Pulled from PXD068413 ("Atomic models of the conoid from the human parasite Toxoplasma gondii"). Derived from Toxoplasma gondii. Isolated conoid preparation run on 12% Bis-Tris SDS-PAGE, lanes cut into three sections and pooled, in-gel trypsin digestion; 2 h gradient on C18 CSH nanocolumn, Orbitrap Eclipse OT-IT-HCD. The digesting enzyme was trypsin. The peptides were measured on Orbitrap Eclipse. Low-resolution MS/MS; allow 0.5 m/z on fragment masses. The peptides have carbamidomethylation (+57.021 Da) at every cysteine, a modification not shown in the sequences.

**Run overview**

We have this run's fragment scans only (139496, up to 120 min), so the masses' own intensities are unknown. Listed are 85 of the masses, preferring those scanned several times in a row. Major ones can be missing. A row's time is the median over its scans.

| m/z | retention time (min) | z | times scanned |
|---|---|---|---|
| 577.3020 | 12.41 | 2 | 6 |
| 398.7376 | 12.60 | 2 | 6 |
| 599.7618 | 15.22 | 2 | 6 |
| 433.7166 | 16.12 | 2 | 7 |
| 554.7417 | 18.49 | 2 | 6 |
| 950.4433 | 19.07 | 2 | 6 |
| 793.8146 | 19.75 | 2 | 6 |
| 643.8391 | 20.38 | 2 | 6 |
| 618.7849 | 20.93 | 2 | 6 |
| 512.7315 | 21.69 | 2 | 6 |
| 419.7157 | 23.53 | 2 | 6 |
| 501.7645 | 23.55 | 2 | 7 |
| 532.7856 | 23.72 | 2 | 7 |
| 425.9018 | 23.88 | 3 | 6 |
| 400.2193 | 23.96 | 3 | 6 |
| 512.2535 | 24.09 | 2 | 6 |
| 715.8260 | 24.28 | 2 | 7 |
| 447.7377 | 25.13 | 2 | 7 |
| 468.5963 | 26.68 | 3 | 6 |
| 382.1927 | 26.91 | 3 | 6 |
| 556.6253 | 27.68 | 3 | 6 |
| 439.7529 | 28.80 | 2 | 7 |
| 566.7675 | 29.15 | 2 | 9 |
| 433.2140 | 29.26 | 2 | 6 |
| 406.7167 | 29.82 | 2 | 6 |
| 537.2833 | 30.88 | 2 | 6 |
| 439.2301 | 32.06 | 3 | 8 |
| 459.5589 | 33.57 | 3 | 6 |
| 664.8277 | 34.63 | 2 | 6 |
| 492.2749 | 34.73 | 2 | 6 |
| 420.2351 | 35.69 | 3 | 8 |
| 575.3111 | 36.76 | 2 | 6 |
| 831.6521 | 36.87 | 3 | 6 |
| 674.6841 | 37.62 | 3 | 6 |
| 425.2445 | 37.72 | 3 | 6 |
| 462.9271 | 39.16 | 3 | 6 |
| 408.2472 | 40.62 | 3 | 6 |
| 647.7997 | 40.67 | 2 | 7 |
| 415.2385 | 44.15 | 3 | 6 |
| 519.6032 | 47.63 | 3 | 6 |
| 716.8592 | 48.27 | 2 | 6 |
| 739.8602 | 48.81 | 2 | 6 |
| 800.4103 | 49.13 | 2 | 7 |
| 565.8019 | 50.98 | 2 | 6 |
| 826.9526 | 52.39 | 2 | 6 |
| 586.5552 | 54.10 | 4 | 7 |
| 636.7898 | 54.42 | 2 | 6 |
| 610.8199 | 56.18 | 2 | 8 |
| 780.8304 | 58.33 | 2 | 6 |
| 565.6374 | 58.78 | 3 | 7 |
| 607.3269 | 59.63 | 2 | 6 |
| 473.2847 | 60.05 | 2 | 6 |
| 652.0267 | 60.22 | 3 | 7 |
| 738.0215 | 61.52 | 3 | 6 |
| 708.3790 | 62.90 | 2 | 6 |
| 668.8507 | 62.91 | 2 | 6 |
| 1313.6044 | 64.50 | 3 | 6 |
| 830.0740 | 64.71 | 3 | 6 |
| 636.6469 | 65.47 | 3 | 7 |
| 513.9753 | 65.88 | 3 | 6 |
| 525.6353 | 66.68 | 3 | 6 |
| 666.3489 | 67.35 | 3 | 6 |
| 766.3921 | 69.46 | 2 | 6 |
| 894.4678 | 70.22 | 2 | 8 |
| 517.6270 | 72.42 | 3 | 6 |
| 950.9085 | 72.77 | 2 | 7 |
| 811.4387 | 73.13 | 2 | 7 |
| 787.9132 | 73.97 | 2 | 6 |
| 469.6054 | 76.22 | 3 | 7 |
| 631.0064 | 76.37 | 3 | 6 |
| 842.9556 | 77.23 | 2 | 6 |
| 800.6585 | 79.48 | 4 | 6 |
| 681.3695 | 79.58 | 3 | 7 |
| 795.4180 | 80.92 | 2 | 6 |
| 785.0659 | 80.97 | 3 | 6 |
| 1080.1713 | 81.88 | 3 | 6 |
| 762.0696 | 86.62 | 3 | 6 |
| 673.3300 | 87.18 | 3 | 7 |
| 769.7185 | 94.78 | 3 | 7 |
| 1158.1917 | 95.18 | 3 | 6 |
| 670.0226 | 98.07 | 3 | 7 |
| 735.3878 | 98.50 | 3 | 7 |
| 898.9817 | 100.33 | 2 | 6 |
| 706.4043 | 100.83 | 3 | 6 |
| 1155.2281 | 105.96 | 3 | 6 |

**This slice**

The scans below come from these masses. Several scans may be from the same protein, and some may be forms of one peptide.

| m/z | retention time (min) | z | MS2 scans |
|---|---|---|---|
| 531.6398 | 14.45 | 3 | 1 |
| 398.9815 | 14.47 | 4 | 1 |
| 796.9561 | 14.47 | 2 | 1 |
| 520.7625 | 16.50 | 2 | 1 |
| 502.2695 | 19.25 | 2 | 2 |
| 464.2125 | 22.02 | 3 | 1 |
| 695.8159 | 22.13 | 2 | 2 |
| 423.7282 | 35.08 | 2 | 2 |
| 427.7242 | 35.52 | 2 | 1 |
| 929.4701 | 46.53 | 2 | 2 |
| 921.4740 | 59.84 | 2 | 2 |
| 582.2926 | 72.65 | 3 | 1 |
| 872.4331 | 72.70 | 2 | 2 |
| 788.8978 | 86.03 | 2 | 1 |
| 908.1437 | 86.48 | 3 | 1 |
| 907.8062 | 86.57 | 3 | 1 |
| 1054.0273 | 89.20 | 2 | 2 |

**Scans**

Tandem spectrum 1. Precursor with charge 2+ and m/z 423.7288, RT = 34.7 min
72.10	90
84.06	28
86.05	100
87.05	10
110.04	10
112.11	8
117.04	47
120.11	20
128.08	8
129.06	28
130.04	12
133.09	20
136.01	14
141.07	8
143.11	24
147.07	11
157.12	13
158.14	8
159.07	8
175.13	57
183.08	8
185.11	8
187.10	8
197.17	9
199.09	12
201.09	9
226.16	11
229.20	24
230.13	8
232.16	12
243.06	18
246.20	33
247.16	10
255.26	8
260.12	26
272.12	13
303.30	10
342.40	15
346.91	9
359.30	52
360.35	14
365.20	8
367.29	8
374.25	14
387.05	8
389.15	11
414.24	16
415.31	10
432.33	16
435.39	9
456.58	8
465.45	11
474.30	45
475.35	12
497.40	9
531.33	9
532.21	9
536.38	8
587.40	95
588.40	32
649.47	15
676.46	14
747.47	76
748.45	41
Fragment assignments:
y1 +R: 175.13
y2 +A: 246.20
y3 +L: 359.30
y4 +D: 474.30
y5 +L: 587.40
y6 +C: 747.47
y6(2+): 374.25
b2 +VC: 260.12
y1-H2O: 157.12
a2: 232.16
immonium L/I: 86.05
y3 M+1: 360.35
y4 M+1: 475.35
y5 M+1: 588.40
y6 M+1: 748.45
Hits:
#1 VCLDLAR [0.99]

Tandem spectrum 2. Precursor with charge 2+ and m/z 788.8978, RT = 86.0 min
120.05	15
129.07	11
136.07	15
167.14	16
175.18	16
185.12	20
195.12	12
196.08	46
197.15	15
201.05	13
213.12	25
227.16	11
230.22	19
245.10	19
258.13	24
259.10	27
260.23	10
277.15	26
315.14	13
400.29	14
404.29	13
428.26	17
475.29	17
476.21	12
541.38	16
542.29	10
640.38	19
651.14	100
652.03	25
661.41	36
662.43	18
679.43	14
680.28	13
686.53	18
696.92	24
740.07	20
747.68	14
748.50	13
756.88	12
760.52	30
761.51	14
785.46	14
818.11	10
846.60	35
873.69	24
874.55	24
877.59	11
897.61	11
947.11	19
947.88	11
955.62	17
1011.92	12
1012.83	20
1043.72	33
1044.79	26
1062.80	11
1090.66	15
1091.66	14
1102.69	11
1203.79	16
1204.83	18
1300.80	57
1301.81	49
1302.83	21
Fragment assignments:
y2 +IK: 260.23
y4 +SG: 404.29
y5 +A: 475.29
y6 +W: 661.41
y7 +V: 760.52
y8 +L: 873.69
y10 +GL: 1043.72
y11 +C: 1203.79
y12 +P: 1300.80
y12(2+): 651.14
b2 +EM[Oxidation]: 277.15
b9: 1102.69
b2-H2O: 259.10
y6 M+1: 662.43
y7 M+1: 761.51
y10 M+1: 1044.79
y12 M+1: 1301.81
Hits:
#1 EM[Oxidation]PCGLLVWASGIK [0.99]

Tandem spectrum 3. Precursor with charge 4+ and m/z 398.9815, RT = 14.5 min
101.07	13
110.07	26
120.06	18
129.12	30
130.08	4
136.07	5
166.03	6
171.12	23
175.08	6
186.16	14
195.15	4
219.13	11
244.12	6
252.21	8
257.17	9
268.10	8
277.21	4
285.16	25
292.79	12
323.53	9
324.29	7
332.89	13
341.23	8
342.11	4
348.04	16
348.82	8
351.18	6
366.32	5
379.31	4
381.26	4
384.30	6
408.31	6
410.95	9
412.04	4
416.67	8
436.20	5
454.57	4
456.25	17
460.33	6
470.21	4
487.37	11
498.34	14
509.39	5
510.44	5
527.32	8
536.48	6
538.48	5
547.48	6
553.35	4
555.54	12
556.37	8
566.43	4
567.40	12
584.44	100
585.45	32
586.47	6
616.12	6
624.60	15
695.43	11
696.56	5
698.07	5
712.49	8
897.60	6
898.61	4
Fragment assignments:
y4: 487.37
y5 +P: 584.44
y5(2+): 292.79
y6 +Q: 712.49
y8 +GK: 897.60
y9(3+) +V: 332.89
y11(2+) +HN: 624.60
y11(3+): 416.67
y12(2+) +F: 698.07
y1-H2O: 129.12
y5-H2O: 566.43
y5-NH3: 567.40
y6-NH3: 695.43
a2: 171.12
immonium H: 110.07
immonium F: 120.06
y5 M+1: 585.45
y8 M+1: 898.61
Hits:
#1 VVFHNVGKQPSRPK [0.99]

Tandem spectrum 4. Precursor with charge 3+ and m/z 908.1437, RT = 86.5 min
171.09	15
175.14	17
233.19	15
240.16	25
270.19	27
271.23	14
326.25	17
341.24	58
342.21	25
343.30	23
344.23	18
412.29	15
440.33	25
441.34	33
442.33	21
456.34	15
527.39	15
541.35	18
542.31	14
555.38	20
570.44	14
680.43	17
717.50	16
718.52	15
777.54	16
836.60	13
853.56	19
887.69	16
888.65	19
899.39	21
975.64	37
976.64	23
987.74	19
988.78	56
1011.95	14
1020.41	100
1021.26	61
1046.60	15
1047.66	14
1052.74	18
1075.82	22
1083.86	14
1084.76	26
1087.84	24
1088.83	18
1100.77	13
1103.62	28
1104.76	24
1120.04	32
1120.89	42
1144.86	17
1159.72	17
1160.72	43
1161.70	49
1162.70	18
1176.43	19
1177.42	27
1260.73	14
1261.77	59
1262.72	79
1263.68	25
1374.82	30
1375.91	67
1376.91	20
Fragment assignments:
y9: 1052.74
y10(2+) +S: 570.44
y18(2+): 1020.41
y20(2+) +AQ: 1120.04
y21(2+) +L: 1176.43
b6: 555.38
b21(2+): 1120.89
b3-H2O: 240.16
a5: 456.34
Hits:
#1 VSALLAQPPRPFSAFSPVSTWM[Oxidation]STK as its M+1 isotope [0.35]
#2 WRLPHDVLTTESQLM[Oxidation]PVGALGETR [0.20]
#3 none of these [0.45]
More than one sequence is compatible with the scan.

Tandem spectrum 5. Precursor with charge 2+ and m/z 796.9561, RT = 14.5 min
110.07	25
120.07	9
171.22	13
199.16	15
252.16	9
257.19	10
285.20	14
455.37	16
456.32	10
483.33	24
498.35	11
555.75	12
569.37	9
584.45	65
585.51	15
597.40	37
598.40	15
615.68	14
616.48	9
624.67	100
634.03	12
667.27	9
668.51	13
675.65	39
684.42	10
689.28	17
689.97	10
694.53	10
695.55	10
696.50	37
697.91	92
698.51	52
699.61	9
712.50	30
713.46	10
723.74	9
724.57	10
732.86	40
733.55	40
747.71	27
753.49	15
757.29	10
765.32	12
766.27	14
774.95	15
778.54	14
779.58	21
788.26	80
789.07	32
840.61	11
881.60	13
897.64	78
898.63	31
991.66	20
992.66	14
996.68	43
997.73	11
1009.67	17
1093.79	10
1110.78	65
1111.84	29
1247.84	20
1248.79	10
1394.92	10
Same neutral mass as scan 3, at another charge and at about the same time. The peaks in common include scan 3's y5, y6, y8, y11(2+) and y12(2+).
Fragment assignments:
y5: 584.45
y6 +Q: 712.50
y7 +K: 840.61
y8 +G: 897.64
y9 +V: 996.68
y10 +N: 1110.78
y11 +H: 1247.84
y11(2+): 624.67
y12 +F: 1394.92
y12(2+): 697.91
y13(2+) +V: 747.71
b2 +VV: 199.16
b4 +FH: 483.33
b5 +N: 597.40
b6 +V: 696.50
b7 +G: 753.49
b8 +K: 881.60
b9 +Q: 1009.67
b12(2+) +PSR: 675.65
y6-H2O: 694.53
b9-H2O: 991.66
a2: 171.22
a4: 455.37
a5: 569.37
a6: 668.51
p-H2O(2+): 788.26
immonium H: 110.07
immonium F: 120.07
y5 M+1: 585.51
b5 M+1: 598.40
y6 M+1: 713.46
y8 M+1: 898.63
y9 M+1: 997.73
y10 M+1: 1111.84
y11 M+1: 1248.79
Hits:
#1 VVFHNVGKQPSRPK [0.99]

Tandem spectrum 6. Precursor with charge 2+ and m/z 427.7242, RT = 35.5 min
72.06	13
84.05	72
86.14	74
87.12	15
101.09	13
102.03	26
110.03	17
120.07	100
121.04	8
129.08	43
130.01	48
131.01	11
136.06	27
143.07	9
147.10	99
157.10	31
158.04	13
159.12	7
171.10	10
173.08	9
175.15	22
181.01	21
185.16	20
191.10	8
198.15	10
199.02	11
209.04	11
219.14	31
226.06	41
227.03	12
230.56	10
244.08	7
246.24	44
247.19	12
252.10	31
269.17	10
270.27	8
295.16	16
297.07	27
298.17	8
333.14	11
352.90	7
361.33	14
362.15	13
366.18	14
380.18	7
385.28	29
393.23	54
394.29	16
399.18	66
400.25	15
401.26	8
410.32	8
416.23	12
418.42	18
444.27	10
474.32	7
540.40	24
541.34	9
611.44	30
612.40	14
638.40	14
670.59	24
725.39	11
Fragment assignments:
y1 +K: 147.10
y2 +V: 246.24
y3 +F: 393.23
y4 +F: 540.40
y5 +A: 611.44
y6 +N: 725.39
b2 +EN: 244.08
y1-H2O: 129.08
b2-H2O: 226.06
b3-H2O: 297.07
b4-H2O: 444.27
a1: 102.03
immonium V: 72.06
immonium F: 120.07
y3 M+1: 394.29
y4 M+1: 541.34
y5 M+1: 612.40
Hits:
#1 ENAFFVK [0.99]

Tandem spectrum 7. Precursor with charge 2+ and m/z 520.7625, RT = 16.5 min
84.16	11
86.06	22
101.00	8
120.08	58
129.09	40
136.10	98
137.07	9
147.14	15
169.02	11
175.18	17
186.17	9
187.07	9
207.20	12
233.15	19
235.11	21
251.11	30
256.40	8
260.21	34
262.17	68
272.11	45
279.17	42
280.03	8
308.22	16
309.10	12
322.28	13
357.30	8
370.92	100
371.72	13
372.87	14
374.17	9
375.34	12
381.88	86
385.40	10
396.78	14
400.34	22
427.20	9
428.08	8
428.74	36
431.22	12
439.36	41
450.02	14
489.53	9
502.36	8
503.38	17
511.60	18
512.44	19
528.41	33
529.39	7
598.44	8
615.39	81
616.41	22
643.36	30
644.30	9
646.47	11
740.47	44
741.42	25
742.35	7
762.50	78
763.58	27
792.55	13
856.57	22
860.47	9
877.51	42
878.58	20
Fragment assignments:
y1 +R: 175.18
y2 +P: 272.11
y3 +K: 400.34
y4 +Q: 528.41
y5 +S: 615.39
y5(2+): 308.22
y6 +F: 762.50
y6(2+): 381.88
y7 +D: 877.51
y7(2+): 439.36
b2 +YD: 279.17
b6(2+): 385.40
y5-NH3: 598.44
y7-NH3: 860.47
a2: 251.11
immonium F: 120.08
y4 M+1: 529.39
y5 M+1: 616.41
y6 M+1: 763.58
y7 M+1: 878.58
Hits:
#1 YDFSQKPR [0.99]

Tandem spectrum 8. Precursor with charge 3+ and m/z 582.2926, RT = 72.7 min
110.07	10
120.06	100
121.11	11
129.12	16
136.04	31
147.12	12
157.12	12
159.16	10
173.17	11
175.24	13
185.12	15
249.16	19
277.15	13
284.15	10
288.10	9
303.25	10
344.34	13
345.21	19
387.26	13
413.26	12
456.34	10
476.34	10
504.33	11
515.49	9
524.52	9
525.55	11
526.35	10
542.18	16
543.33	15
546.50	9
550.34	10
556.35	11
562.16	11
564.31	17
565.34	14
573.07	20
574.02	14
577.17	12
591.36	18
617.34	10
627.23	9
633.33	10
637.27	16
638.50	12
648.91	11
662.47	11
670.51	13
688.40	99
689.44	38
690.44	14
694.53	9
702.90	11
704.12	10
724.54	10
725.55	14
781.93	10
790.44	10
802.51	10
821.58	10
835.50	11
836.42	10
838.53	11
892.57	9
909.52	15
Fragment assignments:
y1 +K: 147.12
y4 +VEE: 504.33
y5 +S: 591.36
y6 +P: 688.40
y7 +F: 835.50
b2 +YL: 277.15
b4 +AQ: 476.34
b6 +TF: 724.54
b7 +N: 838.53
b8 +A: 909.52
y1-H2O: 129.12
y3-H2O: 387.26
a2: 249.16
immonium F: 120.06
immonium Y: 136.04
y6 M+1: 689.44
Hits:
#1 YLAQTFNAFPSVEEK as its M+1 isotope [0.99]

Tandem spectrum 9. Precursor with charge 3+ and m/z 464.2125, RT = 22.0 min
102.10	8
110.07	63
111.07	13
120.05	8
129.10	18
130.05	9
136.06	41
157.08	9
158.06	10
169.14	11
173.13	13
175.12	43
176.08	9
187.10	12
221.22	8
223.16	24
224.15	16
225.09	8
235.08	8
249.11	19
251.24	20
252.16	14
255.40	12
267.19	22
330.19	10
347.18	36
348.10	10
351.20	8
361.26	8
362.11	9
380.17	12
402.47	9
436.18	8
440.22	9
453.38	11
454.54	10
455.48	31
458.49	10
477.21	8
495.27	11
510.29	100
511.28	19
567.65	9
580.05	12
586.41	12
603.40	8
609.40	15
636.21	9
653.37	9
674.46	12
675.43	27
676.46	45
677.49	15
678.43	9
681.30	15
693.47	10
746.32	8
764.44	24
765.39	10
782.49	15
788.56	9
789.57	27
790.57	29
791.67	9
Fragment assignments:
y1 +R: 175.12
y3 +GD: 347.18
y4 +Y: 510.29
y5 +V: 609.40
b2 +EH: 267.19
b3 +L: 380.17
b4 +D: 495.27
b6 +GE: 681.30
y3-NH3: 330.19
b2-H2O: 249.11
b4-H2O: 477.21
a1: 102.10
p-H2O(3+): 458.49
immonium H: 110.07
immonium Y: 136.06
y4 M+1: 511.28
Hits:
#1 EHLDGETVYGDR [0.99]

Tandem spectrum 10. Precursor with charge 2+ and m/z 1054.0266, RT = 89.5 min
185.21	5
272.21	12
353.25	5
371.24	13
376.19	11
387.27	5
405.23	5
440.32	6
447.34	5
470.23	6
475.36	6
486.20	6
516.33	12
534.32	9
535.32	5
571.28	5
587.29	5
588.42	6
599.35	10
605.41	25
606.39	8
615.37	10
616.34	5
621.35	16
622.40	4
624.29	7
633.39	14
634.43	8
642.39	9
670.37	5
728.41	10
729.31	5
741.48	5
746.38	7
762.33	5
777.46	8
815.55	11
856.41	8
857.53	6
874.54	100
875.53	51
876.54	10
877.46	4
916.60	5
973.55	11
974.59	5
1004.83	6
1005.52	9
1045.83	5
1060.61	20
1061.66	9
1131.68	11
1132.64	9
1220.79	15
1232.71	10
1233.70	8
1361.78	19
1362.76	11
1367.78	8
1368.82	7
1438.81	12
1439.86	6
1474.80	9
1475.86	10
Fragment assignments:
y3 +EEK: 405.23
y5 +SE: 621.35
y7 +GV: 777.46
y8 +P: 874.54
y9 +V: 973.55
y10 +S: 1060.61
y11 +A: 1131.68
y12 +T: 1232.71
y13 +E: 1361.78
y14 +I: 1474.80
b3 +SAL: 272.21
b6 +FDV: 633.39
b7 +I: 746.38
y3-H2O: 387.27
y8-H2O: 856.41
b6-H2O: 615.37
b7-H2O: 728.41
a6: 605.41
b5-H2O or y4-H2O: 516.33
y4 or b5: 534.32
y5 M+1: 622.40
b7-H2O M+1: 729.31
y9 M+1: 974.59
y10 M+1: 1061.66
y11 M+1: 1132.64
y13 M+1: 1362.76
y14 M+1: 1475.86
Hits:
#1 SALFDVIETASVPGVSEEEK [0.99]

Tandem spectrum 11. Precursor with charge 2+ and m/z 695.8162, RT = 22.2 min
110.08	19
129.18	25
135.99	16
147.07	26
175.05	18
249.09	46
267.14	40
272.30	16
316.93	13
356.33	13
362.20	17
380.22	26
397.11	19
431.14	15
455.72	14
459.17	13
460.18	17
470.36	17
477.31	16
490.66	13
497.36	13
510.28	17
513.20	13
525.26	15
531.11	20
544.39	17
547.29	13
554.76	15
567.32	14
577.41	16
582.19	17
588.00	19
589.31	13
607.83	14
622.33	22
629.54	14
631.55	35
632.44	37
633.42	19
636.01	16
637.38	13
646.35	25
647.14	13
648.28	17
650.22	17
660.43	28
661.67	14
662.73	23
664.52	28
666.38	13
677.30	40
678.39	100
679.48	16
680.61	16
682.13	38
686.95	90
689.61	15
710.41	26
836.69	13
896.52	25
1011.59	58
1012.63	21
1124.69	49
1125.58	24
The same neutral mass as scan 9, in a different charge state and at about the same time. The peaks in common include that scan's b2, b3, y1 and y4.
Fragment assignments:
y1 +R: 175.05
y4 +YGD: 510.28
y6 +TV: 710.41
y8 +GE: 896.52
y9 +D: 1011.59
y10 +L: 1124.69
y11(2+) +H: 631.55
b2 +EH: 267.14
b3 +L: 380.22
b2-H2O: 249.09
b3-H2O: 362.20
b4-H2O: 477.31
p-H2O(2+): 686.95
immonium H: 110.08
y9 M+1: 1012.63
y10 M+1: 1125.58
Hits:
#1 EHLDGETVYGDR [0.99]

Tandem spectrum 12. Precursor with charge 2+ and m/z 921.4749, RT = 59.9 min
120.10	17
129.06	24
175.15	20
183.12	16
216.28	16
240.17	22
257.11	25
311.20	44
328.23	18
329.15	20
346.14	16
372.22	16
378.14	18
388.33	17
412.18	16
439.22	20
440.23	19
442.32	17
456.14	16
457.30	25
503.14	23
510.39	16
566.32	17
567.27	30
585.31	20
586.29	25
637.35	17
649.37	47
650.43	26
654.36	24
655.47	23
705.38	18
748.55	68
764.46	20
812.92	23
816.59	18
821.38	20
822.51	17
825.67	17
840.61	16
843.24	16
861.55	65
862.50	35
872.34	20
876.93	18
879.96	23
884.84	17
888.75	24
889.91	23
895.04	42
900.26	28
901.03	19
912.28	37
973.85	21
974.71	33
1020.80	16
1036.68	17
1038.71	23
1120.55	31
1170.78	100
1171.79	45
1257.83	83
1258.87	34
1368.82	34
Fragment assignments:
y5: 649.37
y6 +V: 748.55
y7 +L: 861.55
y8 +I: 974.71
y10 +PV: 1170.78
y11 +S: 1257.83
b3 +EAQ: 329.15
b4 +Q: 457.30
b5 +Q: 585.31
y3-H2O: 388.33
y12-NH3: 1368.82
b2-H2O: 183.12
b3-H2O: 311.20
b4-H2O: 439.22
b5-H2O: 567.27
b6-H2O: 654.36
p-H2O(2+): 912.28
y5 M+1: 650.43
y7 M+1: 862.50
y10 M+1: 1171.79
y11 M+1: 1258.87
Hits:
#1 EAQQQSPVILVDQQMK [0.99]

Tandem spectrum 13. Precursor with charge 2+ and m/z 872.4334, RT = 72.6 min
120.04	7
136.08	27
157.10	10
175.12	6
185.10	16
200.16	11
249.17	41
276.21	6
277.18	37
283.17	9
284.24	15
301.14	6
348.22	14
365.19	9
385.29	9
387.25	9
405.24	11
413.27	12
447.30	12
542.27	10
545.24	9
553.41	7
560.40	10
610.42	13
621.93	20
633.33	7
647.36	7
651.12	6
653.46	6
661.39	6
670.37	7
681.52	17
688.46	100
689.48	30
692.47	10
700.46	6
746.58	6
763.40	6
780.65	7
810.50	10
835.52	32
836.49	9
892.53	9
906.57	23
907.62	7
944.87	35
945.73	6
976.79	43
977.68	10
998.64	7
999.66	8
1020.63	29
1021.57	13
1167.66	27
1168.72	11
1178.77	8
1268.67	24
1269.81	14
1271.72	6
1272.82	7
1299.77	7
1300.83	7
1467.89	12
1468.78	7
Fragment assignments:
y2 +EK: 276.21
y3 +E: 405.24
y6 +PSV: 688.46
y7 +F: 835.52
y8 +A: 906.57
y9 +N: 1020.63
y10 +F: 1167.66
y11 +T: 1268.67
y13 +AQ: 1467.89
b2 +YL: 277.18
b3 +A: 348.22
b13: 1468.78
y3-H2O: 387.25
y6-H2O: 670.37
b5-NH3: 560.40
b8-NH3: 892.53
a2: 249.17
a7: 810.50
immonium F: 120.04
y6 M+1: 689.48
y7 M+1: 836.49
y8 M+1: 907.62
y9 M+1: 1021.57
y10 M+1: 1168.72
y11 M+1: 1269.81
Hits:
#1 YLAQTFNAFPSVEEK [0.99]

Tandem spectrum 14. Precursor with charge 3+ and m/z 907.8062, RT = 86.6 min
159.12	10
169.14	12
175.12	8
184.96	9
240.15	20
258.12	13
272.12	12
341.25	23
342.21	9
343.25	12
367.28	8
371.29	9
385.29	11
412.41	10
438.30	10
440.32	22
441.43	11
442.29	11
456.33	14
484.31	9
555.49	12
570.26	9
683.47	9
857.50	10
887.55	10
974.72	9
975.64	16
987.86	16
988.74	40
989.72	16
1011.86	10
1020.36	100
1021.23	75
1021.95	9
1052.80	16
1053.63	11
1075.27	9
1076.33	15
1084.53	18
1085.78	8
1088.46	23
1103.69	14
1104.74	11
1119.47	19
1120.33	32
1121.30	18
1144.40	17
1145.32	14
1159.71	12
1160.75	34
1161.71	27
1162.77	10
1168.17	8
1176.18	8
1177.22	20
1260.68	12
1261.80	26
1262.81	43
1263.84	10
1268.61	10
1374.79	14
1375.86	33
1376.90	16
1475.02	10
Fragment assignments:
y6(2+): 385.29
y10(2+): 570.26
y18(2+): 1020.36
y19(2+) +Q: 1084.53
y20(2+) +A: 1119.47
y21(2+) +L: 1176.18
b3 +VSA: 258.12
b4 +L: 371.29
b5 +L: 484.31
b6 +A: 555.49
b7 +Q: 683.47
b2-H2O: 169.14
b3-H2O: 240.15
a4: 343.25
a5: 456.33
y11-H2O or y23(2+): 1268.61
immonium W: 159.12
Hits:
#1 VSALLAQPPRPFSAFSPVSTWM[Oxidation]STK [0.90]

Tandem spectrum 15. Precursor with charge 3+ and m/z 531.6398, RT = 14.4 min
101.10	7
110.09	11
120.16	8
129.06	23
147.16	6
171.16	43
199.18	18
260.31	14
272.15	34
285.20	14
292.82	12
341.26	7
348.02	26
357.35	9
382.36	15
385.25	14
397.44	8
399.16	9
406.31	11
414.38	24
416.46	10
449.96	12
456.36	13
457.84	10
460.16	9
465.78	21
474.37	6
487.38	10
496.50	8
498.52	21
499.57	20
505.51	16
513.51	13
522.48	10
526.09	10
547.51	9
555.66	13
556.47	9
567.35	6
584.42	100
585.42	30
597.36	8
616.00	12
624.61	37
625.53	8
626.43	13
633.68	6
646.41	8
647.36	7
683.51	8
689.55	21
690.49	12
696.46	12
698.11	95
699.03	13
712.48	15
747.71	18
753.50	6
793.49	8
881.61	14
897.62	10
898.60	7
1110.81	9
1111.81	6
Same neutral mass as scan 5, at another charge and at about the same time. The peaks in common include scan 5's b8, y5, y6, y8, y10, y11(2+), y12(2+) and y13(2+).
Fragment assignments:
y1 +K: 147.16
y4 +SRP: 487.38
y5 +P: 584.42
y5(2+): 292.82
y6 +Q: 712.48
y8 +GK: 897.62
y10 +NV: 1110.81
y11(2+) +H: 624.61
y12(2+) +F: 698.11
y12(3+): 465.78
y13(2+) +V: 747.71
b2 +VV: 199.18
b6: 696.46
b7 +G: 753.50
b8 +K: 881.61
b9(2+) +Q: 505.51
y1-H2O: 129.06
y3-H2O: 382.36
y5-NH3: 567.35
b9-H2O(2+): 496.50
a2: 171.16
immonium H: 110.09
immonium F: 120.16
y5 M+1: 585.42
y8 M+1: 898.60
y10 M+1: 1111.81
Hits:
#1 VVFHNVGKQPSRPK [0.99]

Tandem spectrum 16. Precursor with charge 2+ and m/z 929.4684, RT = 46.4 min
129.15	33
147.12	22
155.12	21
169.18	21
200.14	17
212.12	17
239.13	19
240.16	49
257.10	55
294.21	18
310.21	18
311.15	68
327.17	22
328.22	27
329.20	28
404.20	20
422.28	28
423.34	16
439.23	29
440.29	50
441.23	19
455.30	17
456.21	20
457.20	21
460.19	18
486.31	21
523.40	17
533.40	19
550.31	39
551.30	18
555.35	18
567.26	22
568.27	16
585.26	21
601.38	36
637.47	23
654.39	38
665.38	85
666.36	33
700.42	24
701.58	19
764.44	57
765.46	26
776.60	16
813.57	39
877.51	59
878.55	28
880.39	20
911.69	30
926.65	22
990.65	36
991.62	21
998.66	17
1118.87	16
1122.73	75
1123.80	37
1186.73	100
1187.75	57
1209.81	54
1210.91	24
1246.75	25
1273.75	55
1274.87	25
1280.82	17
Against scan 12, this peptide measures about 15.99 Da heavier. Recurring here: scan 12's b3, b4 and b5. Moved by the same mass: scan 12's y5 to 665.38, y6 to 764.44, y7 to 877.51, y8 to 990.65, y10 to 1186.73.
Fragment assignments:
y1 +K: 147.12
y2 +M[Oxidation]: 294.21
y3 +Q: 422.28
y4 +Q: 550.31
y5 +D: 665.38
y6 +V: 764.44
y7 +L: 877.51
y8 +I: 990.65
y10 +PV: 1186.73
y11 +S: 1273.75
y11(2+): 637.47
b3 +EAQ: 329.20
b4 +Q: 457.20
b5 +Q: 585.26
y1-H2O: 129.15
y3-H2O: 404.20
y4-NH3: 533.40
b3-H2O: 311.15
b4-H2O: 439.23
b4-NH3: 440.29
b5-H2O: 567.26
b6-H2O: 654.39
b4-NH3 M+1: 441.23
y4 M+1: 551.30
y5 M+1: 666.36
y6 M+1: 765.46
y7 M+1: 878.55
y8 M+1: 991.62
y10 M+1: 1187.75
y11 M+1: 1274.87
Hits:
#1 EAQQQSPVILVDQQM[Oxidation]K [0.99]

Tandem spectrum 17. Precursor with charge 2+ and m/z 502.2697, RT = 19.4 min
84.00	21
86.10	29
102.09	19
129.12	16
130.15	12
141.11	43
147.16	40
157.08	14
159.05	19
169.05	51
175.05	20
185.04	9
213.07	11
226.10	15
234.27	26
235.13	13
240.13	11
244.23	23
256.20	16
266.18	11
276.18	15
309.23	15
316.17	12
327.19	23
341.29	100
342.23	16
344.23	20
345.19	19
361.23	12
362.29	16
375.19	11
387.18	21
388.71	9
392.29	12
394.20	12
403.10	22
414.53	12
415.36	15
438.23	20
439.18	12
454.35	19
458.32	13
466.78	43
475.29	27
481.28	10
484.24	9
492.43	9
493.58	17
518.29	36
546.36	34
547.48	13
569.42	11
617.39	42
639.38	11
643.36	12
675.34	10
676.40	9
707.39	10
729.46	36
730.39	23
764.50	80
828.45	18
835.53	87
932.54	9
Fragment assignments:
y1 +R: 175.05
y2 +T: 276.18
y4 +NQ: 518.29
y5 +V: 617.39
y5(2+): 309.23
y6 +F: 764.50
y7 +A: 835.53
y8 +P: 932.54
y8(2+): 466.78
b2 +AP: 169.05
b3 +A: 240.13
b4 +F: 387.18
y1-H2O: 157.08
a2: 141.11
p-H2O(2+): 493.58
Hits:
#1 APAFVNQTR [0.99]

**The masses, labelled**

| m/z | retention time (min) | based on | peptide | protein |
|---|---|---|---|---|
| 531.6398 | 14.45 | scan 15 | VVFHNVGKQPSRPK | RPL34 |
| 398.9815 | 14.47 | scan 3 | VVFHNVGKQPSRPK | RPL34 |
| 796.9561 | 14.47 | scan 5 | VVFHNVGKQPSRPK | RPL34 |
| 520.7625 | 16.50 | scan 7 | YDFSQKPR | NDH2-I |
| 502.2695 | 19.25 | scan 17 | APAFVNQTR | NDH2-I |
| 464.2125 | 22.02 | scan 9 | EHLDGETVYGDR | NDH2-I |
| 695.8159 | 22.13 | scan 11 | EHLDGETVYGDR | NDH2-I |
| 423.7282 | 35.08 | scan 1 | VCLDLAR | NDH2-I |
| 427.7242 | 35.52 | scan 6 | ENAFFVK | NDH2-I |
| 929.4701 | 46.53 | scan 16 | EAQQQSPVILVDQQM[Oxidation]K | NDH2-I |
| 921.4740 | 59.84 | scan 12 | EAQQQSPVILVDQQMK | NDH2-I |
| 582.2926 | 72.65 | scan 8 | YLAQTFNAFPSVEEK as its M+1 isotope | NDH2-I |
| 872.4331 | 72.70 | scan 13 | YLAQTFNAFPSVEEK | NDH2-I |
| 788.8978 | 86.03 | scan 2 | EM[Oxidation]PCGLLVWASGIK | NDH2-I |
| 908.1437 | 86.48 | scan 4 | VSALLAQPPRPFSAFSPVSTWM[Oxidation]STK as its M+1 isotope (only a guess) | NDH2-I, if the peptide is right |
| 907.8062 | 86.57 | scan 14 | VSALLAQPPRPFSAFSPVSTWM[Oxidation]STK | NDH2-I |
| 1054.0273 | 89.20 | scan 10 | SALFDVIETASVPGVSEEEK | NDH2-I |

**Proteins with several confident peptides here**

- Scans 1, 2, 6, 7, 8, 9, 10, 11, 12, 13, 14, 16 and 17: 10 peptides of NADH:ubiquinone reductase (non-electrogenic) (NDH2-I, A0A125YSM7). These scans cover residues 39-63, 225-231, 241-260, 365-378, 382-388, 395-410, 472-479, 515-529, 532-540 and 605-616 of its 618 residues. Scan 4 may belong here too.